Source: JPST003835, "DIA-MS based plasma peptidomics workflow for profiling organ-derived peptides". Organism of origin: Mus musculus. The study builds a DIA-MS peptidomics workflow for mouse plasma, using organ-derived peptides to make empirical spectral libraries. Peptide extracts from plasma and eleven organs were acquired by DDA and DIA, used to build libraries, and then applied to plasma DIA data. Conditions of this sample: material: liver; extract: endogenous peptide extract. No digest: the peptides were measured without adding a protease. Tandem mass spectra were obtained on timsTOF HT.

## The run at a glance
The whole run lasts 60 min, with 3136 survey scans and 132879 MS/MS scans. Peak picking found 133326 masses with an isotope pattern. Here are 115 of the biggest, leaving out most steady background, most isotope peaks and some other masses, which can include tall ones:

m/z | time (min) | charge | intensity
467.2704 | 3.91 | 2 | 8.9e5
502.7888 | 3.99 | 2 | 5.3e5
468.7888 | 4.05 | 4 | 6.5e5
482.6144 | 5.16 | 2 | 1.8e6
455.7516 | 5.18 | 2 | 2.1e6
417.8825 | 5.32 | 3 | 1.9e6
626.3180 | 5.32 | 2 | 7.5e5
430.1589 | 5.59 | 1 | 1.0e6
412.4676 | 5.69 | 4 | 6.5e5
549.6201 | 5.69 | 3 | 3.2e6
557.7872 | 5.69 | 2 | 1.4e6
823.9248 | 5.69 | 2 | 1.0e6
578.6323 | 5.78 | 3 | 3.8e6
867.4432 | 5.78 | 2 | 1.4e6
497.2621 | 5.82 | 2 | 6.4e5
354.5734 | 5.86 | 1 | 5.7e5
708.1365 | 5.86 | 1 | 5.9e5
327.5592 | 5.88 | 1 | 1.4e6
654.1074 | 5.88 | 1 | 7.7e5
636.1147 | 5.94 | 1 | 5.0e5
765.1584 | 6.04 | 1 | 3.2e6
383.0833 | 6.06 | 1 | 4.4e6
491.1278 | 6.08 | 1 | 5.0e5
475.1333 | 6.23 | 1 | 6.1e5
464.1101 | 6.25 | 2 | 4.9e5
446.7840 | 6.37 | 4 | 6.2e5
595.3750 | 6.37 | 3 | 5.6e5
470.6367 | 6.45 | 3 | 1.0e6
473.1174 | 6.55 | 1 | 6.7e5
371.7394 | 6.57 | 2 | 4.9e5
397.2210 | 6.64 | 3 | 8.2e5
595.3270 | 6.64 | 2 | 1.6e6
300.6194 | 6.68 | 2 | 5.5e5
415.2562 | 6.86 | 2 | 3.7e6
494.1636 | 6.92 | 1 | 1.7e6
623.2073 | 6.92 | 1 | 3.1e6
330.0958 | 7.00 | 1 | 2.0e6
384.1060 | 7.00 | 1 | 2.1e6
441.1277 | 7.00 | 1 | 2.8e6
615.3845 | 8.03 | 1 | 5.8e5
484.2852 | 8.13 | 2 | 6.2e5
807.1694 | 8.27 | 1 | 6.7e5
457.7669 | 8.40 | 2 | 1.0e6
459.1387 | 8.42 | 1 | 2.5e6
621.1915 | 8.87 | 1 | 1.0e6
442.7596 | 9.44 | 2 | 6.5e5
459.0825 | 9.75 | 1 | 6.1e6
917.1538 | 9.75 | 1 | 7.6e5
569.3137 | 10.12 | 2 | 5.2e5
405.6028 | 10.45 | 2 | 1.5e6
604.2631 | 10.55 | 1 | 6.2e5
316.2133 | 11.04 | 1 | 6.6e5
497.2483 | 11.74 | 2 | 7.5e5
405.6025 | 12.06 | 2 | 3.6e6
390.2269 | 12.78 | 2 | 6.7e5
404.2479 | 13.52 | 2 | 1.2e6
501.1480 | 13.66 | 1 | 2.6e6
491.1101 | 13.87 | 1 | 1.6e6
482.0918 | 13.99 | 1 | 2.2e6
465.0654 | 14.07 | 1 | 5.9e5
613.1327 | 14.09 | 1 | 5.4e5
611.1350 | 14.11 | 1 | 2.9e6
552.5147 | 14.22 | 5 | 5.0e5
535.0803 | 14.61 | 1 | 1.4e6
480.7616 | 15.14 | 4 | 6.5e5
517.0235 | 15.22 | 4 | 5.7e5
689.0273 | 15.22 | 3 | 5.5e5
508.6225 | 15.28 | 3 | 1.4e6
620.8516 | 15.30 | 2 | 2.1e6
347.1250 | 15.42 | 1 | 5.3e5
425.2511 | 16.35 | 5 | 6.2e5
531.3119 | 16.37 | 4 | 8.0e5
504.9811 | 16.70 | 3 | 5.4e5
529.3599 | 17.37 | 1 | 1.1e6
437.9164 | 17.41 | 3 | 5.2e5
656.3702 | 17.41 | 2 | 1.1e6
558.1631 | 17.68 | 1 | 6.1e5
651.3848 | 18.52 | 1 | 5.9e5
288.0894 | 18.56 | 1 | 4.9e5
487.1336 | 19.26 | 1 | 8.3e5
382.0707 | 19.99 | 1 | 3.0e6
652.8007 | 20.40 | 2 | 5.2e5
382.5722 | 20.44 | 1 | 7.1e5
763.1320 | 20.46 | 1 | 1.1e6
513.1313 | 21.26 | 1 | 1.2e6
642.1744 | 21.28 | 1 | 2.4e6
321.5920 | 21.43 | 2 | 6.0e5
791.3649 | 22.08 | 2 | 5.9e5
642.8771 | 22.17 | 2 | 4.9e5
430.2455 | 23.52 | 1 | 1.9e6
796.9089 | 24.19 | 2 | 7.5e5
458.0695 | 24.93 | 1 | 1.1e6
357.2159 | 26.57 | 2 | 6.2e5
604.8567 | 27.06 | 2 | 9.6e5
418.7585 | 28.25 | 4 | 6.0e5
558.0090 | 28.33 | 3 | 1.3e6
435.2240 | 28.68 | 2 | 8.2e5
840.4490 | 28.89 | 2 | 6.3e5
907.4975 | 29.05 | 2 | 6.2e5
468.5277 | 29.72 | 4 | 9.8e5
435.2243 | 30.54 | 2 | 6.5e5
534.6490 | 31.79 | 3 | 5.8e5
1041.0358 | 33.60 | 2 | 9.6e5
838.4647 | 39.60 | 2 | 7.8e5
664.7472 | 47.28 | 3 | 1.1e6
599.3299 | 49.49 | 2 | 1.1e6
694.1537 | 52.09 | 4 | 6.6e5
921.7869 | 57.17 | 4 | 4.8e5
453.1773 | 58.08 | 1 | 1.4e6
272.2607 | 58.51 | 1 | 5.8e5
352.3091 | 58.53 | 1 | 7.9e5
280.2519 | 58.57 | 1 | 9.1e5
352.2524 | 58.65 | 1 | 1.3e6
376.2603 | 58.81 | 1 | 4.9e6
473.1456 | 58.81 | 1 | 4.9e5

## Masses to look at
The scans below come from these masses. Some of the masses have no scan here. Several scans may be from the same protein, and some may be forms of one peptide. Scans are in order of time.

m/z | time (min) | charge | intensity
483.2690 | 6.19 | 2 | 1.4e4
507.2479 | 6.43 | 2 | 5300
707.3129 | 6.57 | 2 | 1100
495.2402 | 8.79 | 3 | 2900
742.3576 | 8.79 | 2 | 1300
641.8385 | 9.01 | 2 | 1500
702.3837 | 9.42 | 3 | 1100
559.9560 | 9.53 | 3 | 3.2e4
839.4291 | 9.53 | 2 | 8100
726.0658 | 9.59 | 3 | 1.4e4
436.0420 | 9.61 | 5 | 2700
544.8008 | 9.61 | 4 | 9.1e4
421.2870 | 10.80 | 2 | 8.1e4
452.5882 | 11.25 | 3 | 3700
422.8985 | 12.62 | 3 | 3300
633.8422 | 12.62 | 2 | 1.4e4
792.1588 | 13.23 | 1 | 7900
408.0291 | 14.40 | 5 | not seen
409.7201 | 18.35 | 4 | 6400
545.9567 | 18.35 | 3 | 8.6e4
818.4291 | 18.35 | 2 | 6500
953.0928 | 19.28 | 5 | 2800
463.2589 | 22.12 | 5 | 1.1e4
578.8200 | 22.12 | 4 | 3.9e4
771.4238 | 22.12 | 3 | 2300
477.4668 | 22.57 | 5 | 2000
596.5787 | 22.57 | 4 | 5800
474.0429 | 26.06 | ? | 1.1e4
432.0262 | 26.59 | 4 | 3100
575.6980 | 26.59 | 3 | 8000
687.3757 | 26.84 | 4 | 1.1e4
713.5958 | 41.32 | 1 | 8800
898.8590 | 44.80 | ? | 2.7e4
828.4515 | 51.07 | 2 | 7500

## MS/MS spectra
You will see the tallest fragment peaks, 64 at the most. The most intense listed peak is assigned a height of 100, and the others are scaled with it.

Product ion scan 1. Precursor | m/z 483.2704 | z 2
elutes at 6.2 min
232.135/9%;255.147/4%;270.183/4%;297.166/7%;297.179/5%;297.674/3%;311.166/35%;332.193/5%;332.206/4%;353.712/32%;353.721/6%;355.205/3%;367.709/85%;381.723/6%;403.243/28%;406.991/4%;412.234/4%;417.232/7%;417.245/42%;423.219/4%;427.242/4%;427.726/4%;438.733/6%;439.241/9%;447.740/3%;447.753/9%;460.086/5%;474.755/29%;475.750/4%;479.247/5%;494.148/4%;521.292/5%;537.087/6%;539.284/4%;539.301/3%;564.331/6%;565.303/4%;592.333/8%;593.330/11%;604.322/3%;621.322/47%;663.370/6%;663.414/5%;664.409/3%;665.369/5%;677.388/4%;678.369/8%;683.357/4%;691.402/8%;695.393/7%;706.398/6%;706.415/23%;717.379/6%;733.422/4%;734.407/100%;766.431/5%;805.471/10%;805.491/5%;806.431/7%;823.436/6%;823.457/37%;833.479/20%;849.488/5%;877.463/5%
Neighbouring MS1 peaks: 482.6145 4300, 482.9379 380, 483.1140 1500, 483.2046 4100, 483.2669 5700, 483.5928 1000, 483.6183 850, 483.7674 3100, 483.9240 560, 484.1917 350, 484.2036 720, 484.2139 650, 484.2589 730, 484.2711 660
Putative peptide: AAGARHGLVN
Probability: 99%
Also possible: none
Source protein: Sarcosine dehydrogenase, mitochondrial (Sardh, Q99LB7)
Identified fragments: 539.30: y5 | 695.39: y6 +R | 766.43: y7 +A | 823.46: y8 +G | 412.23: y8^2 | 447.75: y9^2 +A | 427.24: b5 | 621.32: b7 +HG | 311.17: b7^2 | 734.41: b8 +L | 367.71: b8^2 | 833.48: b9 +V | 417.25: b9^2 | 678.37: y6-NH3 | 806.43: y8-NH3 | 877.46: y9-NH3 | 439.24: y9-NH3^2 | 717.38: b8-NH3 | 593.33: a7 | 706.42: a8 | 474.76: precursor-NH3^2 | 270.18: internal GLV

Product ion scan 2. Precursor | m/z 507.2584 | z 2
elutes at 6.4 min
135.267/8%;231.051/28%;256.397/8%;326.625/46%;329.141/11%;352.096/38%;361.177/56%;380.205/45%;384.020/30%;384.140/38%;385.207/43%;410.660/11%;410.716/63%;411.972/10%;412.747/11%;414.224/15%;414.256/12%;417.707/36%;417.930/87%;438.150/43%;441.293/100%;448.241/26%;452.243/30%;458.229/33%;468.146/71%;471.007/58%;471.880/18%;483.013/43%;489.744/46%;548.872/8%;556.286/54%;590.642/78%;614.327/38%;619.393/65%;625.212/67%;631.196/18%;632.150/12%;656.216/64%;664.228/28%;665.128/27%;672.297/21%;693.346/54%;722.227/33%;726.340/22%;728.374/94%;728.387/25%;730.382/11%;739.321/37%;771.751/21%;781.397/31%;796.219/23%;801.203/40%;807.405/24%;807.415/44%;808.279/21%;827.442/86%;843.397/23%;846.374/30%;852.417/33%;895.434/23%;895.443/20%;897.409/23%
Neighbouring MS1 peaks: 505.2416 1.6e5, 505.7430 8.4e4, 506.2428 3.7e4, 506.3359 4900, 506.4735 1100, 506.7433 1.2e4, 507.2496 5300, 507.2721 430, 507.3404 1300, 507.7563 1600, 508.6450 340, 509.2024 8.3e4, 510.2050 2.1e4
Putative peptide: ADVNRPPGST
Probability: 99%
Also possible: none
Source protein: Sarcosine dehydrogenase, mitochondrial (Sardh, Q99LB7)
Identified fragments: 361.18: y4 | 458.23: y5 +P | 614.33: y6 +R | 728.37: y7 +N | 827.44: y8 +V | 414.22: y8^2 | 556.29: b5 | 807.42: b8 +PPG

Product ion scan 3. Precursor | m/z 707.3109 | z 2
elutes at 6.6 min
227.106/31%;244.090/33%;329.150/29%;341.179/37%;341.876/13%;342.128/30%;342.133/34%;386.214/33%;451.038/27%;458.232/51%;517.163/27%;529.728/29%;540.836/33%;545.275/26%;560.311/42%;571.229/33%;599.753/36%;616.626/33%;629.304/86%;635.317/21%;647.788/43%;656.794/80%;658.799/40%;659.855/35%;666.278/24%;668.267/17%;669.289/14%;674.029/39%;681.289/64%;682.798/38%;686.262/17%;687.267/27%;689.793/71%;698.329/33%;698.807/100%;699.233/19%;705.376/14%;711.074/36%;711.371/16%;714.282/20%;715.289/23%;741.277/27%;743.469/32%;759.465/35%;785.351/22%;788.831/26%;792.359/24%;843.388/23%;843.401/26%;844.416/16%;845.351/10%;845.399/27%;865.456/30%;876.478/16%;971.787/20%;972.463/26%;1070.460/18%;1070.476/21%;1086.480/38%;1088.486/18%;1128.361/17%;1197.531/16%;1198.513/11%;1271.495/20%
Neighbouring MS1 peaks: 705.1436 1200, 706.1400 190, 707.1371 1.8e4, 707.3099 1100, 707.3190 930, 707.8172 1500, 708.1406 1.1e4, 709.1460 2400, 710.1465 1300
Putative peptide: TPEDQDVQDNPR
Probability: 90%
Also possible: none
Source protein: 12S rRNA N(4)-cytidine methyltransferase METTL15 (Mettl15, Q9DCL4)
Identified fragments: 386.21: y3 +NPR | 629.30: y5 +QD | 843.40: y7 +DV | 1086.48: y9 +DQ | 656.79: y11^2 +PE | 571.23: b5 | 686.26: b6 +D | 1197.53: y10-H2O | 1198.51: y10-NH3 | 599.75: y10-NH3^2 | 647.79: y11-H2O^2 | 698.81: precursor-NH3^2 | 342.13: internal PED

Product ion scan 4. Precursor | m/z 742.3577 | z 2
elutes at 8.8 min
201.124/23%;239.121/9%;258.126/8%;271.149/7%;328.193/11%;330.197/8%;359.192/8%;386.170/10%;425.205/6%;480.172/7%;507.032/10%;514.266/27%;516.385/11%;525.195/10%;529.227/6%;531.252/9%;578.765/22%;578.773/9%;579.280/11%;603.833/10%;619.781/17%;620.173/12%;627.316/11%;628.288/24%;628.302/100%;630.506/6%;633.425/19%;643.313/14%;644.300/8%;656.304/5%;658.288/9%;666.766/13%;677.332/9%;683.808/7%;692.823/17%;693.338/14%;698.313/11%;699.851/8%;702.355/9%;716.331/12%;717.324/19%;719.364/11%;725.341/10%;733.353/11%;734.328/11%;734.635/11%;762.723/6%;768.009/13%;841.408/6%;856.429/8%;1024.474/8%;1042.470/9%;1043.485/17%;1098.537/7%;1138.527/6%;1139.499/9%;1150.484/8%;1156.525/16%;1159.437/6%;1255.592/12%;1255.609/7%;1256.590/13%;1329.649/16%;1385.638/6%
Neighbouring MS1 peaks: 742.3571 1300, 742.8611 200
Putative peptide: VEVNGENVEKETH
Probability: 99%
Also possible: none
Source protein: Na(+)/H(+) exchange regulatory cofactor NHE-RF1 (Nherf1, P70441)
Identified fragments: 386.17: y3 +ETH | 514.27: y4 +K | 643.31: y5 +E | 856.43: y7 +NV | 1042.47: y9 +GE | 1156.53: y10 +N | 578.77: y10^2 | 1255.59: y11 +V | 628.30: y11^2 | 692.82: y12^2 +E | 628.29: b6 | 841.41: b8 +NV | 1098.54: b10 +EK | 725.34: y6-NH3 | 1024.47: y9-H2O | 1138.53: y10-H2O | 1139.50: y10-NH3 | 619.78: y11-NH3^2 | 683.81: y12-H2O^2 | 425.21: b4-NH3 | 656.30: b12-NH3^2 | 201.12: a2 | 733.35: precursor-H2O^2 | 359.19: internal KET | 1256.59: y11 13C

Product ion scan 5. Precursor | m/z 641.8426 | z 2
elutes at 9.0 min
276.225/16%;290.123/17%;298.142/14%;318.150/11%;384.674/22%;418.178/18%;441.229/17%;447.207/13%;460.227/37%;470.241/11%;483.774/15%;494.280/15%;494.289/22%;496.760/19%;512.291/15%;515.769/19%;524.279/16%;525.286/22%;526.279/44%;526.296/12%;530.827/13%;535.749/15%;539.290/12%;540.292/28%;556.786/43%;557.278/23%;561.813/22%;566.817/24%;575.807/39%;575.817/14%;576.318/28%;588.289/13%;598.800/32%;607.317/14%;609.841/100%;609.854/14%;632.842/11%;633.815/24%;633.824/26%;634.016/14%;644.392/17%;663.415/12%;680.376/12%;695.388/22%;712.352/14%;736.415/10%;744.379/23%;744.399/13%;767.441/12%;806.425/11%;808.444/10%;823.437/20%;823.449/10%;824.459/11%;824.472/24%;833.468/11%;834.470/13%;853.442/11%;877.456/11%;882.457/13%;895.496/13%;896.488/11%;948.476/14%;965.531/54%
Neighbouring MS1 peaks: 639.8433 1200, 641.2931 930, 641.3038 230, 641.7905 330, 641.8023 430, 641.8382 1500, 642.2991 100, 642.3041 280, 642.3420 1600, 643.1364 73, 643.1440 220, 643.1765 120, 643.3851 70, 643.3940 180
Against scan 1, this peptide measures about 317.14 Da heavier. Shared peaks include that scan's y5, y6 and y8. Moved by the same mass, divided by the ion's charge: scan 1's b5 to 744.38 (b8 here), b8^2 to 526.28 (b11^2 here), b9^2 to 575.81 (b12^2 here).
Putative peptide: AVM[+15.9949]AAGARHGLVN
Probability: 99%
Also possible: none
Source protein: Sarcosine dehydrogenase, mitochondrial (Sardh, Q99LB7)
Identified fragments: 539.29: y5 | 695.39: y6 +R | 823.45: y8 +GA | 965.53: y10 +AA | 556.79: y11^2 +M[+15.9949] | 318.15: b3 +AVM[+15.9949] | 460.23: b5 +AA | 588.29: b7 +GA | 744.38: b8 +R | 441.23: b9^2 +H | 526.28: b11^2 +GL | 575.81: b12^2 +V | 806.43: y8-NH3 | 877.46: y9-NH3 | 609.84: precursor-CH4SO^2 | 632.84: precursor-H2O^2

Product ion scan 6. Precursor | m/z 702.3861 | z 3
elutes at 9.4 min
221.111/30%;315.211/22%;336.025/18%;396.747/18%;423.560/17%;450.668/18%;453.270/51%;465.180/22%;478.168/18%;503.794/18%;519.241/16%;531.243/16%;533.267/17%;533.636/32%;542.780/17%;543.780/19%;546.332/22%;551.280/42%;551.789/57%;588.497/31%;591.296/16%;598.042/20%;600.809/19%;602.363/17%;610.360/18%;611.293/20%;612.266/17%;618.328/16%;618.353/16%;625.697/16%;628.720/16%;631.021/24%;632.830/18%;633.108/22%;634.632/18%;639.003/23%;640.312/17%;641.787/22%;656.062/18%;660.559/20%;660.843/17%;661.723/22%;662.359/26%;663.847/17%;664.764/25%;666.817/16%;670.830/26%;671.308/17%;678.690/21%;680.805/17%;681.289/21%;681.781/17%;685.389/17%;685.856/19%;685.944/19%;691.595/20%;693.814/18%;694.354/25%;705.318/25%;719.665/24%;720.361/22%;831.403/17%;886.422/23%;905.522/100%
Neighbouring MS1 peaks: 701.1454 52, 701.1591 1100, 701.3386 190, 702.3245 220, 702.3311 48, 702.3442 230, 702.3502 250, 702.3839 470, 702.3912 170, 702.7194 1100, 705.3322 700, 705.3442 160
Putative peptide: TEARPTTEKSVPYQRTLK
Probability: 60%
Also possible: none
Source protein: Sarcosine dehydrogenase, mitochondrial (Sardh, Q99LB7), if the peptide is right
Identified fragments: 905.52: y7 | 453.27: y7^2 | 610.36: y10^2 +KSV | 886.42: b8 | 551.28: b10^2 +KS | 600.81: b11^2 +V | 221.11: b4-NH3^2

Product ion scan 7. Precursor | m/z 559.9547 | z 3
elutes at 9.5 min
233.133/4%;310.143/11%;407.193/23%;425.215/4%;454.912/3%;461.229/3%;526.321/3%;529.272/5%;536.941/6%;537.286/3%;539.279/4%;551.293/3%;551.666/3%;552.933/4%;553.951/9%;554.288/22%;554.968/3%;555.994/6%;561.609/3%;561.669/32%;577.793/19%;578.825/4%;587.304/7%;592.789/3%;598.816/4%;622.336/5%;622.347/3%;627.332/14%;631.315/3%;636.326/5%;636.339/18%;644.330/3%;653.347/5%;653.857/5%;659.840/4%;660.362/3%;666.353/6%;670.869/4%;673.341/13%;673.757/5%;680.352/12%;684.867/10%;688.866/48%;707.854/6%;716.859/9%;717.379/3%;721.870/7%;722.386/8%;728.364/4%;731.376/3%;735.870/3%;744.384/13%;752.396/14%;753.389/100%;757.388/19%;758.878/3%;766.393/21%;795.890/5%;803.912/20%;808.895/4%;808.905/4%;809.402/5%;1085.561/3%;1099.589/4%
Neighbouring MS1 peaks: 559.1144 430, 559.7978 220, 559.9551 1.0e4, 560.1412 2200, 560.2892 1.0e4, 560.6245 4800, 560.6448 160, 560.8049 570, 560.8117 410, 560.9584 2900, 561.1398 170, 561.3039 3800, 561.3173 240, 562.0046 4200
Putative peptide: ATEARPTTEKSVPYQ
Probability: 99%
Also possible: none
Source protein: Sarcosine dehydrogenase, mitochondrial (Sardh, Q99LB7)
Identified fragments: 310.14: y2 +YQ | 407.19: y3 +P | 653.35: y11^2 | 688.87: y12^2 +A | 753.39: y13^2 +E | 803.91: y14^2 +T | 529.27: b5 | 1085.56: b10 | 636.34: b12^2 +SV | 684.87: b13^2 +P | 766.39: b14^2 +Y | 644.33: y11-H2O^2 | 680.35: y12-NH3^2 | 744.38: y13-H2O^2 | 577.79: b11-H2O^2 | 627.33: b12-H2O^2 | 757.39: b14-H2O^2 | 553.95: precursor-H2O^3 | 554.29: precursor-NH3^3

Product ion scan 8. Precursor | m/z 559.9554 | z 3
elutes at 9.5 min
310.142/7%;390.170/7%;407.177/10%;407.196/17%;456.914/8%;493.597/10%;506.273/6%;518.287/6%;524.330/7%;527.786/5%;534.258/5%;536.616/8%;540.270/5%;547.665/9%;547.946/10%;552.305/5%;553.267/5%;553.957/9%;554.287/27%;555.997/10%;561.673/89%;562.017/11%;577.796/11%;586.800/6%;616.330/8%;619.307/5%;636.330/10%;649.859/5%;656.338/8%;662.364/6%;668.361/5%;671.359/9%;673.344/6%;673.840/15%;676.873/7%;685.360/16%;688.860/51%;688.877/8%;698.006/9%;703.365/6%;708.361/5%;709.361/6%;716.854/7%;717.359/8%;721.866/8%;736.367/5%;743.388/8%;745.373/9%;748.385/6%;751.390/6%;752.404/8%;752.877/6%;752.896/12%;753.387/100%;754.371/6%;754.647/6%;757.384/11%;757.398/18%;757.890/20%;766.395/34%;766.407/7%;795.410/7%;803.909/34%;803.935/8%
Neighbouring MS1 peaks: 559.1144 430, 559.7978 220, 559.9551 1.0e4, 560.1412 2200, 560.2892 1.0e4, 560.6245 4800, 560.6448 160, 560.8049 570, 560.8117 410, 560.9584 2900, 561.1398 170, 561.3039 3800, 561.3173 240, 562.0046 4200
Same precursor as scan 7 and at about the same time. Shared peaks include that scan's b12^2, b14^2, y2, y3, y12^2, y13^2 and y14^2.
Putative peptide: ATEARPTTEKSVPYQ
Probability: 99%
Also possible: none
Source protein: Sarcosine dehydrogenase, mitochondrial (Sardh, Q99LB7)
Identified fragments: 310.14: y2 +YQ | 407.20: y3 +P | 688.86: y12^2 | 753.39: y13^2 +E | 803.91: y14^2 +T | 586.80: b11^2 | 636.33: b12^2 +V | 766.40: b14^2 +PY | 390.17: y3-NH3 | 709.36: b7-H2O | 577.80: b11-H2O^2 | 757.38: b14-H2O^2 | 757.89: b14-NH3^2 | 553.96: precursor-H2O^3 | 554.29: precursor-NH3^3

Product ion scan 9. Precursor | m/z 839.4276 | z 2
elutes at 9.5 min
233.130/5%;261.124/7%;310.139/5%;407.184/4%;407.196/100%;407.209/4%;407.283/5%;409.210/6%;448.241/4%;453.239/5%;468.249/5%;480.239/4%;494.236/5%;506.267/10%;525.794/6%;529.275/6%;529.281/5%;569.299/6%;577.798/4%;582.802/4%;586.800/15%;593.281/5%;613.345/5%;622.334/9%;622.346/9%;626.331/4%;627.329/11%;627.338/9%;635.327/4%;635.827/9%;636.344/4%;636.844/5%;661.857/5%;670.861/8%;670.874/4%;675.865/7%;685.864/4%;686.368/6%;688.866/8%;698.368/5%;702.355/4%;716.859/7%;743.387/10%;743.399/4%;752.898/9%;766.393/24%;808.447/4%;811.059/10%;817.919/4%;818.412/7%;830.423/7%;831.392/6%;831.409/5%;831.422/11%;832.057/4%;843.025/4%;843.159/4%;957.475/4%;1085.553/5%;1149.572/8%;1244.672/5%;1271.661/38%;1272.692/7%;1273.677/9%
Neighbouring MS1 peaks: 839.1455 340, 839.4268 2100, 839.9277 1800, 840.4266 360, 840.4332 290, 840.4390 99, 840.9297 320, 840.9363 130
Same neutral mass as scan 7, in a different charge state and at about the same time. The peaks in common include that scan's b5, b10, b12^2, b14^2, y2, y3 and y12^2.
Putative peptide: ATEARPTTEKSVPYQ
Probability: 99%
Also possible: none
Source protein: Sarcosine dehydrogenase, mitochondrial (Sardh, Q99LB7)
Identified fragments: 310.14: y2 +YQ | 407.20: y3 +P | 506.27: y4 +V | 1149.57: y10 | 688.87: y12^2 +AR | 529.28: b5 | 626.33: b6 +P | 957.48: b9 +TTE | 1085.55: b10 +K | 586.80: b11^2 +S | 1271.66: b12 +V | 636.34: b12^2 | 766.39: b14^2 +PY | 577.80: b11-H2O^2 | 627.33: b12-H2O^2 | 675.87: b13-H2O^2 | 830.42: precursor-H2O^2 | 233.13: internal PY-CO | 261.12: internal PY | 636.84: b12^2 13C

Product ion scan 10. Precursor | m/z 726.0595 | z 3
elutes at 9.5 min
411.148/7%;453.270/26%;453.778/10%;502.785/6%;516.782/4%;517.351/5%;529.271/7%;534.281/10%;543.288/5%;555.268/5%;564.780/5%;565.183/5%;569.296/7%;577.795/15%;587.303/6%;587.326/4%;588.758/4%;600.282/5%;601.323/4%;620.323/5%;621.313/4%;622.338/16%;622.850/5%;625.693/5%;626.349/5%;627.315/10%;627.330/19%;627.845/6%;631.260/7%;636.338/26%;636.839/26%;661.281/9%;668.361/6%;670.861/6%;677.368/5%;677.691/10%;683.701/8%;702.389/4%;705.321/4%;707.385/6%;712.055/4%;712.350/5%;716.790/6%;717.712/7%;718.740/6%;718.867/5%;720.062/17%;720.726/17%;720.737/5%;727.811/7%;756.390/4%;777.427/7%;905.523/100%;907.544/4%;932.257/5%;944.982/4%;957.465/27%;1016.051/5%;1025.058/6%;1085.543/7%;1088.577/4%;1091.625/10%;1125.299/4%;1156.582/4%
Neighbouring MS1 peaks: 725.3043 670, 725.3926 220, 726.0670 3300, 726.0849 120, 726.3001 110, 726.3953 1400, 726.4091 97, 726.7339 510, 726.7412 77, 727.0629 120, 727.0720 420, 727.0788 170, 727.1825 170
Against scan 7, the neutral mass is about 498.31 Da heavier. Shared peaks include that scan's b5, b10 and b12^2. Shifted by that mass: scan 7's y3 to 905.52 (y7 here).
Putative peptide: ATEARPTTEKSVPYQRTLK
Probability: 90%
Also possible: none
Source protein: Sarcosine dehydrogenase, mitochondrial (Sardh, Q99LB7)
Identified fragments: 517.35: y4 | 905.52: y7 +PYQ | 453.27: y7^2 | 1091.63: y9 +SV | 625.69: y16^3 | 702.39: y18^3 +TE | 529.27: b5 | 957.47: b9 | 1085.54: b10 +K | 543.29: b10^2 | 636.34: b12^2 +SV | 534.28: b10-H2O^2 | 577.80: b11-H2O^2 | 627.33: b12-H2O^2 | 720.06: precursor-H2O^3 | 636.84: b12^2 13C

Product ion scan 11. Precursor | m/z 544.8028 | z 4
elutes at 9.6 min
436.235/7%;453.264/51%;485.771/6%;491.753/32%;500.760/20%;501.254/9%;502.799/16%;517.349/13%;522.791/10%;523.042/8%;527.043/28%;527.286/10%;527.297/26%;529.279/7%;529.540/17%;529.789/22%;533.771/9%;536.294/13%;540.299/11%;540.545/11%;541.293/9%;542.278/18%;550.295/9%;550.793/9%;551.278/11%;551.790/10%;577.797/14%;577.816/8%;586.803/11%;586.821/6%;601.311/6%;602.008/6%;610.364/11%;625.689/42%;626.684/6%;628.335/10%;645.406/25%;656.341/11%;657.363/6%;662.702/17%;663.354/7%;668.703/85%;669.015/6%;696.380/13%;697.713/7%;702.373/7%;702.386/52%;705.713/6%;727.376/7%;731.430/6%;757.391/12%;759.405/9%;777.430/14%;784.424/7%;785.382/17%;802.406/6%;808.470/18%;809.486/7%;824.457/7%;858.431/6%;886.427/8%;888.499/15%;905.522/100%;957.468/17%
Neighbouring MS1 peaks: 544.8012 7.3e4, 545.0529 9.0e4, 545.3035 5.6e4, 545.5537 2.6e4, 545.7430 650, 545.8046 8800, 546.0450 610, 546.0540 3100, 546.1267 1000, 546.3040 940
The same neutral mass as scan 10, at another charge and at about the same time. Recurring here: that scan's b5, b9, y4, y7, y7^2, y16^3 and y18^3.
Putative peptide: ATEARPTTEKSVPYQRTLK
Probability: 99%
Also possible: none
Source protein: Sarcosine dehydrogenase, mitochondrial (Sardh, Q99LB7)
Identified fragments: 517.35: y4 | 645.41: y5 +Q | 808.47: y6 +Y | 905.52: y7 +P | 453.26: y7^2 | 502.80: y8^2 +V | 610.36: y10^2 +KS | 824.46: y14^2 | 602.01: y15^3 +R | 625.69: y16^3 +A | 668.70: y17^3 +E | 702.39: y18^3 +T | 527.04: y18^4 | 529.28: b5 | 727.38: b7 +PT | 957.47: b9 +TE | 586.80: b11^2 +KS | 888.50: y7-NH3 | 577.80: b11-H2O^2 | 757.39: b14-H2O^2 | 540.30: precursor-H2O^4 | 540.55: precursor-NH3^4 | 527.30: y18^4 13C

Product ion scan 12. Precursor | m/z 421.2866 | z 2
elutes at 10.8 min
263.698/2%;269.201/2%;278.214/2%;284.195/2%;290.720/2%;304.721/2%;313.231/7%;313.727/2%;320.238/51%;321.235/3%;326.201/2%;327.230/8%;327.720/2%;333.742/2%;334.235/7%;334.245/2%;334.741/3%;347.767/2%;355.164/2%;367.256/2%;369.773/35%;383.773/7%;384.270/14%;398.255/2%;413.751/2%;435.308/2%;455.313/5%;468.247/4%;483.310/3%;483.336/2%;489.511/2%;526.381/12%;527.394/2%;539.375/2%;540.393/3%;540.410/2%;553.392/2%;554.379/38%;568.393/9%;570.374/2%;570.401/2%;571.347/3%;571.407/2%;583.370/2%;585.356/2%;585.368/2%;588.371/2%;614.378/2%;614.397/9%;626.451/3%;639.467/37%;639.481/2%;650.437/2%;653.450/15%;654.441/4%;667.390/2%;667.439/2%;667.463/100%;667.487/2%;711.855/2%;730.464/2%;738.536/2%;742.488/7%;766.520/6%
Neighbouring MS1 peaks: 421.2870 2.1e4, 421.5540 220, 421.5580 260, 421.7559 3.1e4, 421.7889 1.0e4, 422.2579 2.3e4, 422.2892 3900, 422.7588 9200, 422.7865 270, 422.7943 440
Putative peptide: VKRVAIVG
Probability: 99%
Also possible: none
Source protein: Flavin-containing monooxygenase 1 (Fmo1, P50285)
Identified fragments: 614.40: y6 | 742.49: y7 +K | 384.27: b3 +VKR | 483.34: b4 +V | 554.38: b5 +A | 667.46: b6 +I | 334.24: b6^2 | 766.52: b7 +V | 383.77: b7^2 | 650.44: b6-NH3 | 526.38: a5 | 639.47: a6 | 738.54: a7 | 284.20: internal VAI

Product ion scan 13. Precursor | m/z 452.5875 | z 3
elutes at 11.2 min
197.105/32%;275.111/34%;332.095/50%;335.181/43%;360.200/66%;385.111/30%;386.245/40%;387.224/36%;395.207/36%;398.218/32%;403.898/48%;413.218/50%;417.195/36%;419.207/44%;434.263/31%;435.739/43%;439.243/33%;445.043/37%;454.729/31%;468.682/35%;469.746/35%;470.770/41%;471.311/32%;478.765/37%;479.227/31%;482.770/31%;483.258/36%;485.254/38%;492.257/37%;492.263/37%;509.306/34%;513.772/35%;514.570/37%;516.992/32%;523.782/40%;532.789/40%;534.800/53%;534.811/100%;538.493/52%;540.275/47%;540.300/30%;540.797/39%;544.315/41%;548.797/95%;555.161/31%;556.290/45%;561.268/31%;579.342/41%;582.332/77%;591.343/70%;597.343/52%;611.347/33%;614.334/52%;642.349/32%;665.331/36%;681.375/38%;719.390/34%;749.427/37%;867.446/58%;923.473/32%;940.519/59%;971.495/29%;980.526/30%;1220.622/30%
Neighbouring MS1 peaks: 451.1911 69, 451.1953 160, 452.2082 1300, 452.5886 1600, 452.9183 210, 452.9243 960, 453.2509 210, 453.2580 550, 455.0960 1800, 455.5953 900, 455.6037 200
Putative peptide: KTWAGSKSHLLQ
Probability: 90%
Also possible: none
Source protein: rRNA methyltransferase 2, mitochondrial (Mrm2, Q9CPY0)
Identified fragments: 597.34: y5 | 940.52: y9 | 470.77: y9^2 | 614.33: y11^2 +TW | 492.26: b9^2 | 548.80: b10^2 +L | 398.22: b3-H2O | 483.26: b9-H2O^2 | 540.28: b10-NH3^2

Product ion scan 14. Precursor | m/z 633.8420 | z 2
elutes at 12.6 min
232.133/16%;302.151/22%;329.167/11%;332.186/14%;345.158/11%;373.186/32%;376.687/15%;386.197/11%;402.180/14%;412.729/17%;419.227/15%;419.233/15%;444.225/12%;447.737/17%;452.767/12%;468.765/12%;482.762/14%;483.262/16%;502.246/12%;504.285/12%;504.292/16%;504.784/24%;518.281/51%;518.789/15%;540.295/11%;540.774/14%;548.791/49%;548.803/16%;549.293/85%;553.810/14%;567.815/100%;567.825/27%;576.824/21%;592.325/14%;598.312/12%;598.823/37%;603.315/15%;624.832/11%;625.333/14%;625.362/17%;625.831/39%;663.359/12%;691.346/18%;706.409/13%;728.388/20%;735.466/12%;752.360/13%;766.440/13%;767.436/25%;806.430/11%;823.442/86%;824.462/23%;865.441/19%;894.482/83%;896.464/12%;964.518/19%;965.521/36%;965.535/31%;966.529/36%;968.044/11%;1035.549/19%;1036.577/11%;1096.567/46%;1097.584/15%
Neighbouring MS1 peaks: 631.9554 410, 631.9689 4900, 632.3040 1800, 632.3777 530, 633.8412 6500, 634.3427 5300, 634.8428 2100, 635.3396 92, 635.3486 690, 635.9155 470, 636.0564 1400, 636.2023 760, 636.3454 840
Relative to scan 5, this peptide measures about 16.00 Da lighter. The peaks in common include that scan's y8 and y10. Moved by the same mass, divided by the ion's charge: that scan's b3 to 302.15, b5 to 444.23, b8 to 728.39, b11^2 to 518.28, b12^2 to 567.82.
Putative peptide: AVMAAGARHGLVN
Probability: 99%
Also possible: none
Source protein: Sarcosine dehydrogenase, mitochondrial (Sardh, Q99LB7)
Identified fragments: 232.13: y2 +VN | 766.44: y7 | 823.44: y8 +G | 894.48: y9 +A | 965.52: y10 +A | 483.26: y10^2 | 1096.57: y11 +M | 548.79: y11^2 | 598.31: y12^2 +V | 302.15: b3 +AVM | 373.19: b4 +A | 444.23: b5 +A | 728.39: b8 +GAR | 865.44: b9 +H | 1035.55: b11 +GL | 518.28: b11^2 | 567.82: b12^2 +V | 806.43: y8-NH3 | 624.83: precursor-H2O^2 | 625.33: precursor-NH3^2 | 966.53: y10 13C

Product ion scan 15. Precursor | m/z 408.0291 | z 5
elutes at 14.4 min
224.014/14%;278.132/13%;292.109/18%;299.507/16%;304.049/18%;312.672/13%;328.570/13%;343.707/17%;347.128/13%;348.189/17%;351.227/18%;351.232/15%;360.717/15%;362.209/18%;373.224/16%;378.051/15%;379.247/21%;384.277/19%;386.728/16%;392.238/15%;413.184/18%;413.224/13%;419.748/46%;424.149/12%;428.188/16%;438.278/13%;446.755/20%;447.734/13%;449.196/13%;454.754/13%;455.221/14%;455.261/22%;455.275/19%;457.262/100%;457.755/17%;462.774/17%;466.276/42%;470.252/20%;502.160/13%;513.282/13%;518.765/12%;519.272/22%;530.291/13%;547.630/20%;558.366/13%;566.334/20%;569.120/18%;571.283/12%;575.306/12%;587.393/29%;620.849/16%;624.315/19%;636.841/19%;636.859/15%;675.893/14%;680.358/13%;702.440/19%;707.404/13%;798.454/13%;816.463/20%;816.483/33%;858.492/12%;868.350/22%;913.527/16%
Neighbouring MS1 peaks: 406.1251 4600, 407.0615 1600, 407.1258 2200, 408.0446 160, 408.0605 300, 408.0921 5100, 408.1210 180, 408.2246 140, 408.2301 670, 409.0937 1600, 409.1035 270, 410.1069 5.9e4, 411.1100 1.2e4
Putative peptide: AQVHLKSPFDPDNKRVKG
Probability: 90%
Also possible: none
Source protein: Sarcosine dehydrogenase, mitochondrial (Sardh, Q99LB7)
Identified fragments: 351.23: y6^2 | 816.46: y7 +D | 913.53: y8 +P | 457.26: y8^2 | 636.84: y11^2 +PFD | 680.36: y12^2 +S | 798.45: y7-H2O

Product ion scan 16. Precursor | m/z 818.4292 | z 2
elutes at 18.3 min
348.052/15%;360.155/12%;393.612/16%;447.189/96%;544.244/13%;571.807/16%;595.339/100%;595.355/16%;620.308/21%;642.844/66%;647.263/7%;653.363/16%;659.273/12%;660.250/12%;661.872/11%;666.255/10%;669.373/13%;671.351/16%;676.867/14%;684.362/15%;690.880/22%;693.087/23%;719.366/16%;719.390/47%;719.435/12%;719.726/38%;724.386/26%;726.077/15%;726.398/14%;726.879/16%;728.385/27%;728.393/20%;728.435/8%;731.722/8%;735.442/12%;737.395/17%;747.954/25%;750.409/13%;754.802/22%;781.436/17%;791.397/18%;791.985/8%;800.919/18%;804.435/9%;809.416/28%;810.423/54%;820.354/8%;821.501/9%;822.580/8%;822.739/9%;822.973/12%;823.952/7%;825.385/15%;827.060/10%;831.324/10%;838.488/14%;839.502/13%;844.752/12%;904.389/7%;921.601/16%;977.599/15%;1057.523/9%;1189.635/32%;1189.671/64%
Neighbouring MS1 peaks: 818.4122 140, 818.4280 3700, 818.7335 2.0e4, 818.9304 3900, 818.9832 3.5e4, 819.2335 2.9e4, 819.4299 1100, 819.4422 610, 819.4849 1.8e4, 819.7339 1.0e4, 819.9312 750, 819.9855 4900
Putative peptide: SPFDPDNKRVKGIY
Probability: 99%
Also possible: none
Source protein: Sarcosine dehydrogenase, mitochondrial (Sardh, Q99LB7)
Identified fragments: 735.44: y6 | 977.60: y8 +NK | 1189.67: y10 +PD | 595.34: y10^2 | 726.40: y12^2 +FD | 447.19: b4 | 544.24: b5 +P | 659.27: b6 +D | 1057.52: b9 +NKR | 642.84: b11^2 +VK | 671.35: b12^2 +G | 719.37: b13-NH3^2 | 809.42: precursor-H2O^2 | 360.16: internal PFD

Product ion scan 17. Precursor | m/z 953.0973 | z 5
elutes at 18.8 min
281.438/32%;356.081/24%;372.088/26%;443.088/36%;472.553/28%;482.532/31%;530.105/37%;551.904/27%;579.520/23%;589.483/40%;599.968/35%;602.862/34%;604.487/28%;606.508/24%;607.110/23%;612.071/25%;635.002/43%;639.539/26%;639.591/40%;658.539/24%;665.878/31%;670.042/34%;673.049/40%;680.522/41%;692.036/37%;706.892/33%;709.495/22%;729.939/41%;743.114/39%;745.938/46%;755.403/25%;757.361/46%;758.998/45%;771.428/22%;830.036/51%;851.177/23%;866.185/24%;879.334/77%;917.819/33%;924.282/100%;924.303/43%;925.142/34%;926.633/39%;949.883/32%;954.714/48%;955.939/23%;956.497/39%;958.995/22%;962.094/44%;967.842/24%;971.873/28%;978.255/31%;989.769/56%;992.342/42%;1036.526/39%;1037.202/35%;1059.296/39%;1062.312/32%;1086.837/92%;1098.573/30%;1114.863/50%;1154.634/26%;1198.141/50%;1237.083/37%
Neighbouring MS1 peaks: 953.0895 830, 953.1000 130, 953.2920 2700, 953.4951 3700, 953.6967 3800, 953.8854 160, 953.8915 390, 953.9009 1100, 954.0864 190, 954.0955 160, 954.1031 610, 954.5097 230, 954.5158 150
Putative peptide: no reliable match

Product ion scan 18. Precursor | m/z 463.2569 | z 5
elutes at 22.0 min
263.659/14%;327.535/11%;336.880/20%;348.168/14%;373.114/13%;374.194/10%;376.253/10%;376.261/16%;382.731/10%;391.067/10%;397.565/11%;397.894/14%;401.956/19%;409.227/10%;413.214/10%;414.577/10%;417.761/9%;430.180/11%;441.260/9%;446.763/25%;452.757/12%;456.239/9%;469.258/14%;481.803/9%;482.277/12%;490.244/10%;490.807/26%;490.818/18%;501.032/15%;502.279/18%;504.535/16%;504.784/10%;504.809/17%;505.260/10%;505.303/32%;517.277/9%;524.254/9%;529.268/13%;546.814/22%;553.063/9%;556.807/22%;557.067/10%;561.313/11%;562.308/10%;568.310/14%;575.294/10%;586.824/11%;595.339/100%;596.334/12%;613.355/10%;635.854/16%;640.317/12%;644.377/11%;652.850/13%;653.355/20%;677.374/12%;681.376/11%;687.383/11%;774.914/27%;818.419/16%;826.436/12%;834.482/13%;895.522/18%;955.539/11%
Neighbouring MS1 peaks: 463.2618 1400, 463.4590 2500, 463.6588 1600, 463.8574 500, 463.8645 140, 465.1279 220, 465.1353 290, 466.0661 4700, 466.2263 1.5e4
Compared with scan 15, the neutral mass is about 276.14 Da heavier. Shifted by that mass, divided by the ion's charge: that scan's y8^2 to 595.34 (y10^2 here), y11^2 to 774.91 (y13^2 here), y12^2 to 818.42 (y14^2 here).
Putative peptide: AQVHLKSPFDPDNKRVKGIY
Probability: 90%
Also possible: none
Source protein: Sarcosine dehydrogenase, mitochondrial (Sardh, Q99LB7)
Identified fragments: 546.81: y9^2 | 595.34: y10^2 +P | 652.85: y11^2 +D | 774.91: y13^2 +PF | 818.42: y14^2 +S | 382.73: b7^2 | 504.78: b9^2 +PF | 562.31: b10^2 +D | 586.82: y10-NH3^2 | 653.36: y11^2 13C

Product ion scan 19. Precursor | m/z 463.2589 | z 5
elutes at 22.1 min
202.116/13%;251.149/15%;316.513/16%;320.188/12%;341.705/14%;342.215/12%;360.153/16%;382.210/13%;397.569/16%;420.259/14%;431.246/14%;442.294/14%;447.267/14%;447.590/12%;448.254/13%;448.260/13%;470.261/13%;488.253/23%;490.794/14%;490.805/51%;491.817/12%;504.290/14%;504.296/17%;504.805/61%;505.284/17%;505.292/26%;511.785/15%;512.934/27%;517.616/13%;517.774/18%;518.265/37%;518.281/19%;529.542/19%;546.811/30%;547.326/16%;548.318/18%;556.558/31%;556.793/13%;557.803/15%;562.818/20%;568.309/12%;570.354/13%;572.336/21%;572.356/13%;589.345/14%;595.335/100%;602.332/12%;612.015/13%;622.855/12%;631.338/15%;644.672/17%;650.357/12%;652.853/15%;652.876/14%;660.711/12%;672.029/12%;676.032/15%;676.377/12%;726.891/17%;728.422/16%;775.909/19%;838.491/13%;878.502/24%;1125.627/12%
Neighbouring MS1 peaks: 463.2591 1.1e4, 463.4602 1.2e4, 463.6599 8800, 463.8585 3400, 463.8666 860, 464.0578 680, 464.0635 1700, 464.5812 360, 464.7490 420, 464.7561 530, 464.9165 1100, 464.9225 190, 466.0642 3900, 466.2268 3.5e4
Same precursor as scan 18 and at about the same time. Shared peaks include scan 18's y9^2, y10^2 and y11^2.
Putative peptide: AQVHLKSPFDPDNKRVKGIY
Probability: 90%
Also possible: none
Source protein: Sarcosine dehydrogenase, mitochondrial (Sardh, Q99LB7)
Identified fragments: 546.81: y9^2 | 595.34: y10^2 +P | 652.85: y11^2 +D | 672.03: y17^3 | 431.25: b8^2

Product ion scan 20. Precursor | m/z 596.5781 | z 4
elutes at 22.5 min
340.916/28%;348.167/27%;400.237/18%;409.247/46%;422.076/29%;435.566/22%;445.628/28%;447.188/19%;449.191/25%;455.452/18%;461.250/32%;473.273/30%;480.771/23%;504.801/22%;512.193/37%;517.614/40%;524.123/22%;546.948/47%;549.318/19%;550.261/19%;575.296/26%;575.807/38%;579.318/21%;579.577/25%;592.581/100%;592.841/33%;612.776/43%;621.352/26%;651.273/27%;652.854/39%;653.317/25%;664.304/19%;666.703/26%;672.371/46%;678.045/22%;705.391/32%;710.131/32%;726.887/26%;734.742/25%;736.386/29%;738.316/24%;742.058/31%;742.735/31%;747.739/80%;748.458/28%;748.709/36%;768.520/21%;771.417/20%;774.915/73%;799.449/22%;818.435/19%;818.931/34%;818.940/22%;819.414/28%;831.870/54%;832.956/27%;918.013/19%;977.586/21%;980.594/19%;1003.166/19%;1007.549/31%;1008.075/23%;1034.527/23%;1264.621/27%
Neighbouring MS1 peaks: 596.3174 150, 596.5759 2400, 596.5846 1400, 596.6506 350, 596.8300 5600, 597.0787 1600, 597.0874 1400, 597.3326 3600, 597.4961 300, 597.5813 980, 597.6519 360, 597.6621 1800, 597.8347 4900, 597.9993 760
Compared with scan 18, the neutral mass is about 71.04 Da heavier. Recurring here: that scan's y11^2, y13^2 and y14^2.
Putative peptide: AAQVHLKSPFDPDNKRVKGIY
Probability: 90%
Also possible: none
Source protein: Sarcosine dehydrogenase, mitochondrial (Sardh, Q99LB7)
Identified fragments: 977.59: y8 | 652.85: y11^2 +DPD | 435.57: y11^3 | 774.92: y13^2 +PF | 818.44: y14^2 +S | 1007.55: y17^2 +HLK | 747.74: y19^3 +QV | 771.42: y20^3 +A | 748.46: b7 | 678.05: b18^3 | 734.74: b20^3 +GI | 818.93: y14^2 13C | 818.94: y14^2 13C

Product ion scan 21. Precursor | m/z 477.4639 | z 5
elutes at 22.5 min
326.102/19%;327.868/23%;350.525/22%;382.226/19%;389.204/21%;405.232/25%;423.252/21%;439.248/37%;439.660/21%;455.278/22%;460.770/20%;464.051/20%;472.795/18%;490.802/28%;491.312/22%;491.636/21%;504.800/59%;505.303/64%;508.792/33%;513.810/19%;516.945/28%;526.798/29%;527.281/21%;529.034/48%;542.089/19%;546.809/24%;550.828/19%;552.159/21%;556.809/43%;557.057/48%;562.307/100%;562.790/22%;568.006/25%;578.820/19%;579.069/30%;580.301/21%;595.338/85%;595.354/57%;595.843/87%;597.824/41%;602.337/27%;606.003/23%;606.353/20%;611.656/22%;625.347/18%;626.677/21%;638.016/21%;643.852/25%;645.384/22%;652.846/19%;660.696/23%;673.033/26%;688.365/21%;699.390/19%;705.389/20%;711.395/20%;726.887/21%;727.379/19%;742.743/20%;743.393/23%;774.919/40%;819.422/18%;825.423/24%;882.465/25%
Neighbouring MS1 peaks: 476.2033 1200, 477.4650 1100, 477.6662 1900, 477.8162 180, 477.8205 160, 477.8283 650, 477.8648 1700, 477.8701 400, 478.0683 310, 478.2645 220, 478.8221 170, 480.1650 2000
Compared with scan 19, this peptide measures about 71.03 Da heavier. Recurring here: scan 19's y9^2, y10^2 and y11^2.
Putative peptide: AAQVHLKSPFDPDNKRVKGIY
Probability: 90%
Also possible: none
Source protein: Sarcosine dehydrogenase, mitochondrial (Sardh, Q99LB7)
Identified fragments: 546.81: y9^2 | 595.34: y10^2 +P | 652.85: y11^2 +D | 774.92: y13^2 +PF | 516.95: y13^3 | 882.47: y15^2 +KS | 597.82: b11^2 | 643.85: y11-H2O^2 | 602.34: b6-H2O | 595.84: y10^2 13C

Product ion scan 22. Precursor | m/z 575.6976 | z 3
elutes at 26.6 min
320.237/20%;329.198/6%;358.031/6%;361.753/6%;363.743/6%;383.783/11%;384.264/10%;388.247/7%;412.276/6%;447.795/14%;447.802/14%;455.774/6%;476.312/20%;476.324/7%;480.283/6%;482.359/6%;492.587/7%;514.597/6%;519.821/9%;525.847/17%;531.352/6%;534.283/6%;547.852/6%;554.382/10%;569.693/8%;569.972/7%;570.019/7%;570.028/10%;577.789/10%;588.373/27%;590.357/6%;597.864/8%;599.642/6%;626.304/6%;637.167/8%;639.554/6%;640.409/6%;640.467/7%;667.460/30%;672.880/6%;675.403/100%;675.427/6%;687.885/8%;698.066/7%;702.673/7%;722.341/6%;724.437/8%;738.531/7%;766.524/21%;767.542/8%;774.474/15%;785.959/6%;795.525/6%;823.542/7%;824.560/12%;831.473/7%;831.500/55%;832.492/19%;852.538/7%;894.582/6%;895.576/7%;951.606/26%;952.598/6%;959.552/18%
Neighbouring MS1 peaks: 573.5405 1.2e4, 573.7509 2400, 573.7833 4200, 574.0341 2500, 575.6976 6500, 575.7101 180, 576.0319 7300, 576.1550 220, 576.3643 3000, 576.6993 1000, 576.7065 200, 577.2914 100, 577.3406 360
Relative to scan 12, the neutral mass is about 883.51 Da heavier. Shared peaks include that scan's b3, b5, b6 and b7.
Putative peptide: VKRVAIVGAGVSGLASIK
Probability: 99%
Also possible: none
Source protein: Flavin-containing monooxygenase 1 (Fmo1, P50285)
Identified fragments: 531.35: y5 | 588.37: y6 +G | 675.40: y7 +S | 774.47: y8 +V | 831.50: y9 +G | 959.55: y11 +GA | 480.28: y11^2 | 384.26: b3 +VKR | 554.38: b5 +VA | 667.46: b6 +I | 766.52: b7 +V | 823.54: b8 +G | 412.28: b8^2 | 894.58: b9 +A | 447.80: b9^2 | 951.61: b10 +G | 476.31: b10^2 | 525.85: b11^2 +V | 597.86: b13^2 +SG | 329.20: y7-H2O^2 | 724.44: b16-H2O^2 | 738.53: a7 | 569.69: precursor-H2O^3 | 570.02: precursor-NH3^3 | 570.03: precursor-H2O^3 13C

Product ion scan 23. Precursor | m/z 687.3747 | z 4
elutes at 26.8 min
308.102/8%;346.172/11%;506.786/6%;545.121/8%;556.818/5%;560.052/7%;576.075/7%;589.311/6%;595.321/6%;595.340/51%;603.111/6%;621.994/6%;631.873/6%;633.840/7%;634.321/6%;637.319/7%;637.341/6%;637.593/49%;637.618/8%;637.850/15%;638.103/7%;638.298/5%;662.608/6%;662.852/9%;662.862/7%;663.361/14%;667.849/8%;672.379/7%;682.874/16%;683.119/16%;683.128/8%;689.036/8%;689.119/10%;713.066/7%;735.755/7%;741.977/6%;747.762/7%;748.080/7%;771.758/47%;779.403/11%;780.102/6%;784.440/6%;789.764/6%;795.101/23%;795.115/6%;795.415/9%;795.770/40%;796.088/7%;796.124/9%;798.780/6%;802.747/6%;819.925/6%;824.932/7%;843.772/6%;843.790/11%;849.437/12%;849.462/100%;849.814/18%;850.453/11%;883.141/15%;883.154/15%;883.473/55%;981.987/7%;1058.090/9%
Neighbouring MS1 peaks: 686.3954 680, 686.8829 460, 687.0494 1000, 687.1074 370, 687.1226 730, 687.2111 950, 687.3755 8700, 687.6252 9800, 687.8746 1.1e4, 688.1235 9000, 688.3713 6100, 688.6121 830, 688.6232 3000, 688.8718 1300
Putative peptide: VTYAAQVHLKSPFDPDNKRVKGIY
Probability: 60%
Also possible: none
Source protein: Sarcosine dehydrogenase, mitochondrial (Sardh, Q99LB7), if the peptide is right
Identified fragments: 595.34: y10^2 | 795.10: y21^3 | 849.46: y22^3 +Y | 637.34: y22^4 | 883.14: y23^3 +T | 662.61: y23^4 | 634.32: b6 | 779.40: b14^2 | 682.87: precursor-H2O^4 | 683.12: precursor-NH3^4 | 662.86: y23^4 13C | 683.13: precursor-H2O^4 13C

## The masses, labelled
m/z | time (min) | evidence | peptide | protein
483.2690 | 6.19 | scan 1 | AAGARHGLVN | Sardh
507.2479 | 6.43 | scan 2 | ADVNRPPGST | Sardh
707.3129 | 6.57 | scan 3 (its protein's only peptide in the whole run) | TPEDQDVQDNPR | Mettl15 (rests on one peptide)
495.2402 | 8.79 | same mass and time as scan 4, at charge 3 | VEVNGENVEKETH | Nherf1
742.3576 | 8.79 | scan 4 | VEVNGENVEKETH | Nherf1
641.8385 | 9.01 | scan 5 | AVM[+15.9949]AAGARHGLVN | Sardh
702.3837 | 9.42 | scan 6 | TEARPTTEKSVPYQRTLK (uncertain) | Sardh, if the peptide is right
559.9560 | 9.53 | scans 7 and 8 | ATEARPTTEKSVPYQ | Sardh
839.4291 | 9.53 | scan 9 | ATEARPTTEKSVPYQ | Sardh
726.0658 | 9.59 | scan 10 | ATEARPTTEKSVPYQRTLK | Sardh
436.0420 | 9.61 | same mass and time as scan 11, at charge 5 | ATEARPTTEKSVPYQRTLK | Sardh
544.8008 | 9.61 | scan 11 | ATEARPTTEKSVPYQRTLK | Sardh
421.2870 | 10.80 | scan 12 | VKRVAIVG | Fmo1
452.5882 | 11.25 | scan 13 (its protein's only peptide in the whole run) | KTWAGSKSHLLQ | Mrm2 (rests on one peptide)
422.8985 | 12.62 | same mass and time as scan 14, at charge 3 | AVMAAGARHGLVN | Sardh
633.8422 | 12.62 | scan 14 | AVMAAGARHGLVN | Sardh
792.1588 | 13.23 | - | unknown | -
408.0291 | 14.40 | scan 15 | AQVHLKSPFDPDNKRVKG | Sardh
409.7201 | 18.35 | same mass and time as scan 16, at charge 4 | SPFDPDNKRVKGIY | Sardh
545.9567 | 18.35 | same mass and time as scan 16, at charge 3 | SPFDPDNKRVKGIY | Sardh
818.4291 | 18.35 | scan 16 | SPFDPDNKRVKGIY | Sardh
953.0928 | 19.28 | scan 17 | unknown | -
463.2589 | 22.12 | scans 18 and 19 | AQVHLKSPFDPDNKRVKGIY | Sardh
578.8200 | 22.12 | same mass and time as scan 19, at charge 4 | AQVHLKSPFDPDNKRVKGIY | Sardh
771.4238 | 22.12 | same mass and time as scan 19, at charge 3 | AQVHLKSPFDPDNKRVKGIY | Sardh
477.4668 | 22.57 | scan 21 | AAQVHLKSPFDPDNKRVKGIY | Sardh
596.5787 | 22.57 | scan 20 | AAQVHLKSPFDPDNKRVKGIY | Sardh
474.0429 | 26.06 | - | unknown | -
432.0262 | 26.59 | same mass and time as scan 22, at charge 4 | VKRVAIVGAGVSGLASIK | Fmo1
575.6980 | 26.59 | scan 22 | VKRVAIVGAGVSGLASIK | Fmo1
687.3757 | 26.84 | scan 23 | VTYAAQVHLKSPFDPDNKRVKGIY (uncertain) | Sardh, if the peptide is right
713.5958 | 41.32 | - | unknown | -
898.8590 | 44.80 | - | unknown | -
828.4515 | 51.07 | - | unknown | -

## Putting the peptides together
- Scans 1, 2, 5, 7, 8, 9, 10, 11, 14, 15, 16, 18, 19, 20 and 21: 9 peptides of Sarcosine dehydrogenase, mitochondrial (Sardh, Q99LB7). These scans cover residues 29-47, 597-606, 751-763 and 899-919 of its 919 residues. Scans 6 and 23 may belong here too.
- Scans 12 and 22: 2 peptides of Flavin-containing monooxygenase 1 (Fmo1, P50285). These scans cover residues 2-19 of its 532 residues.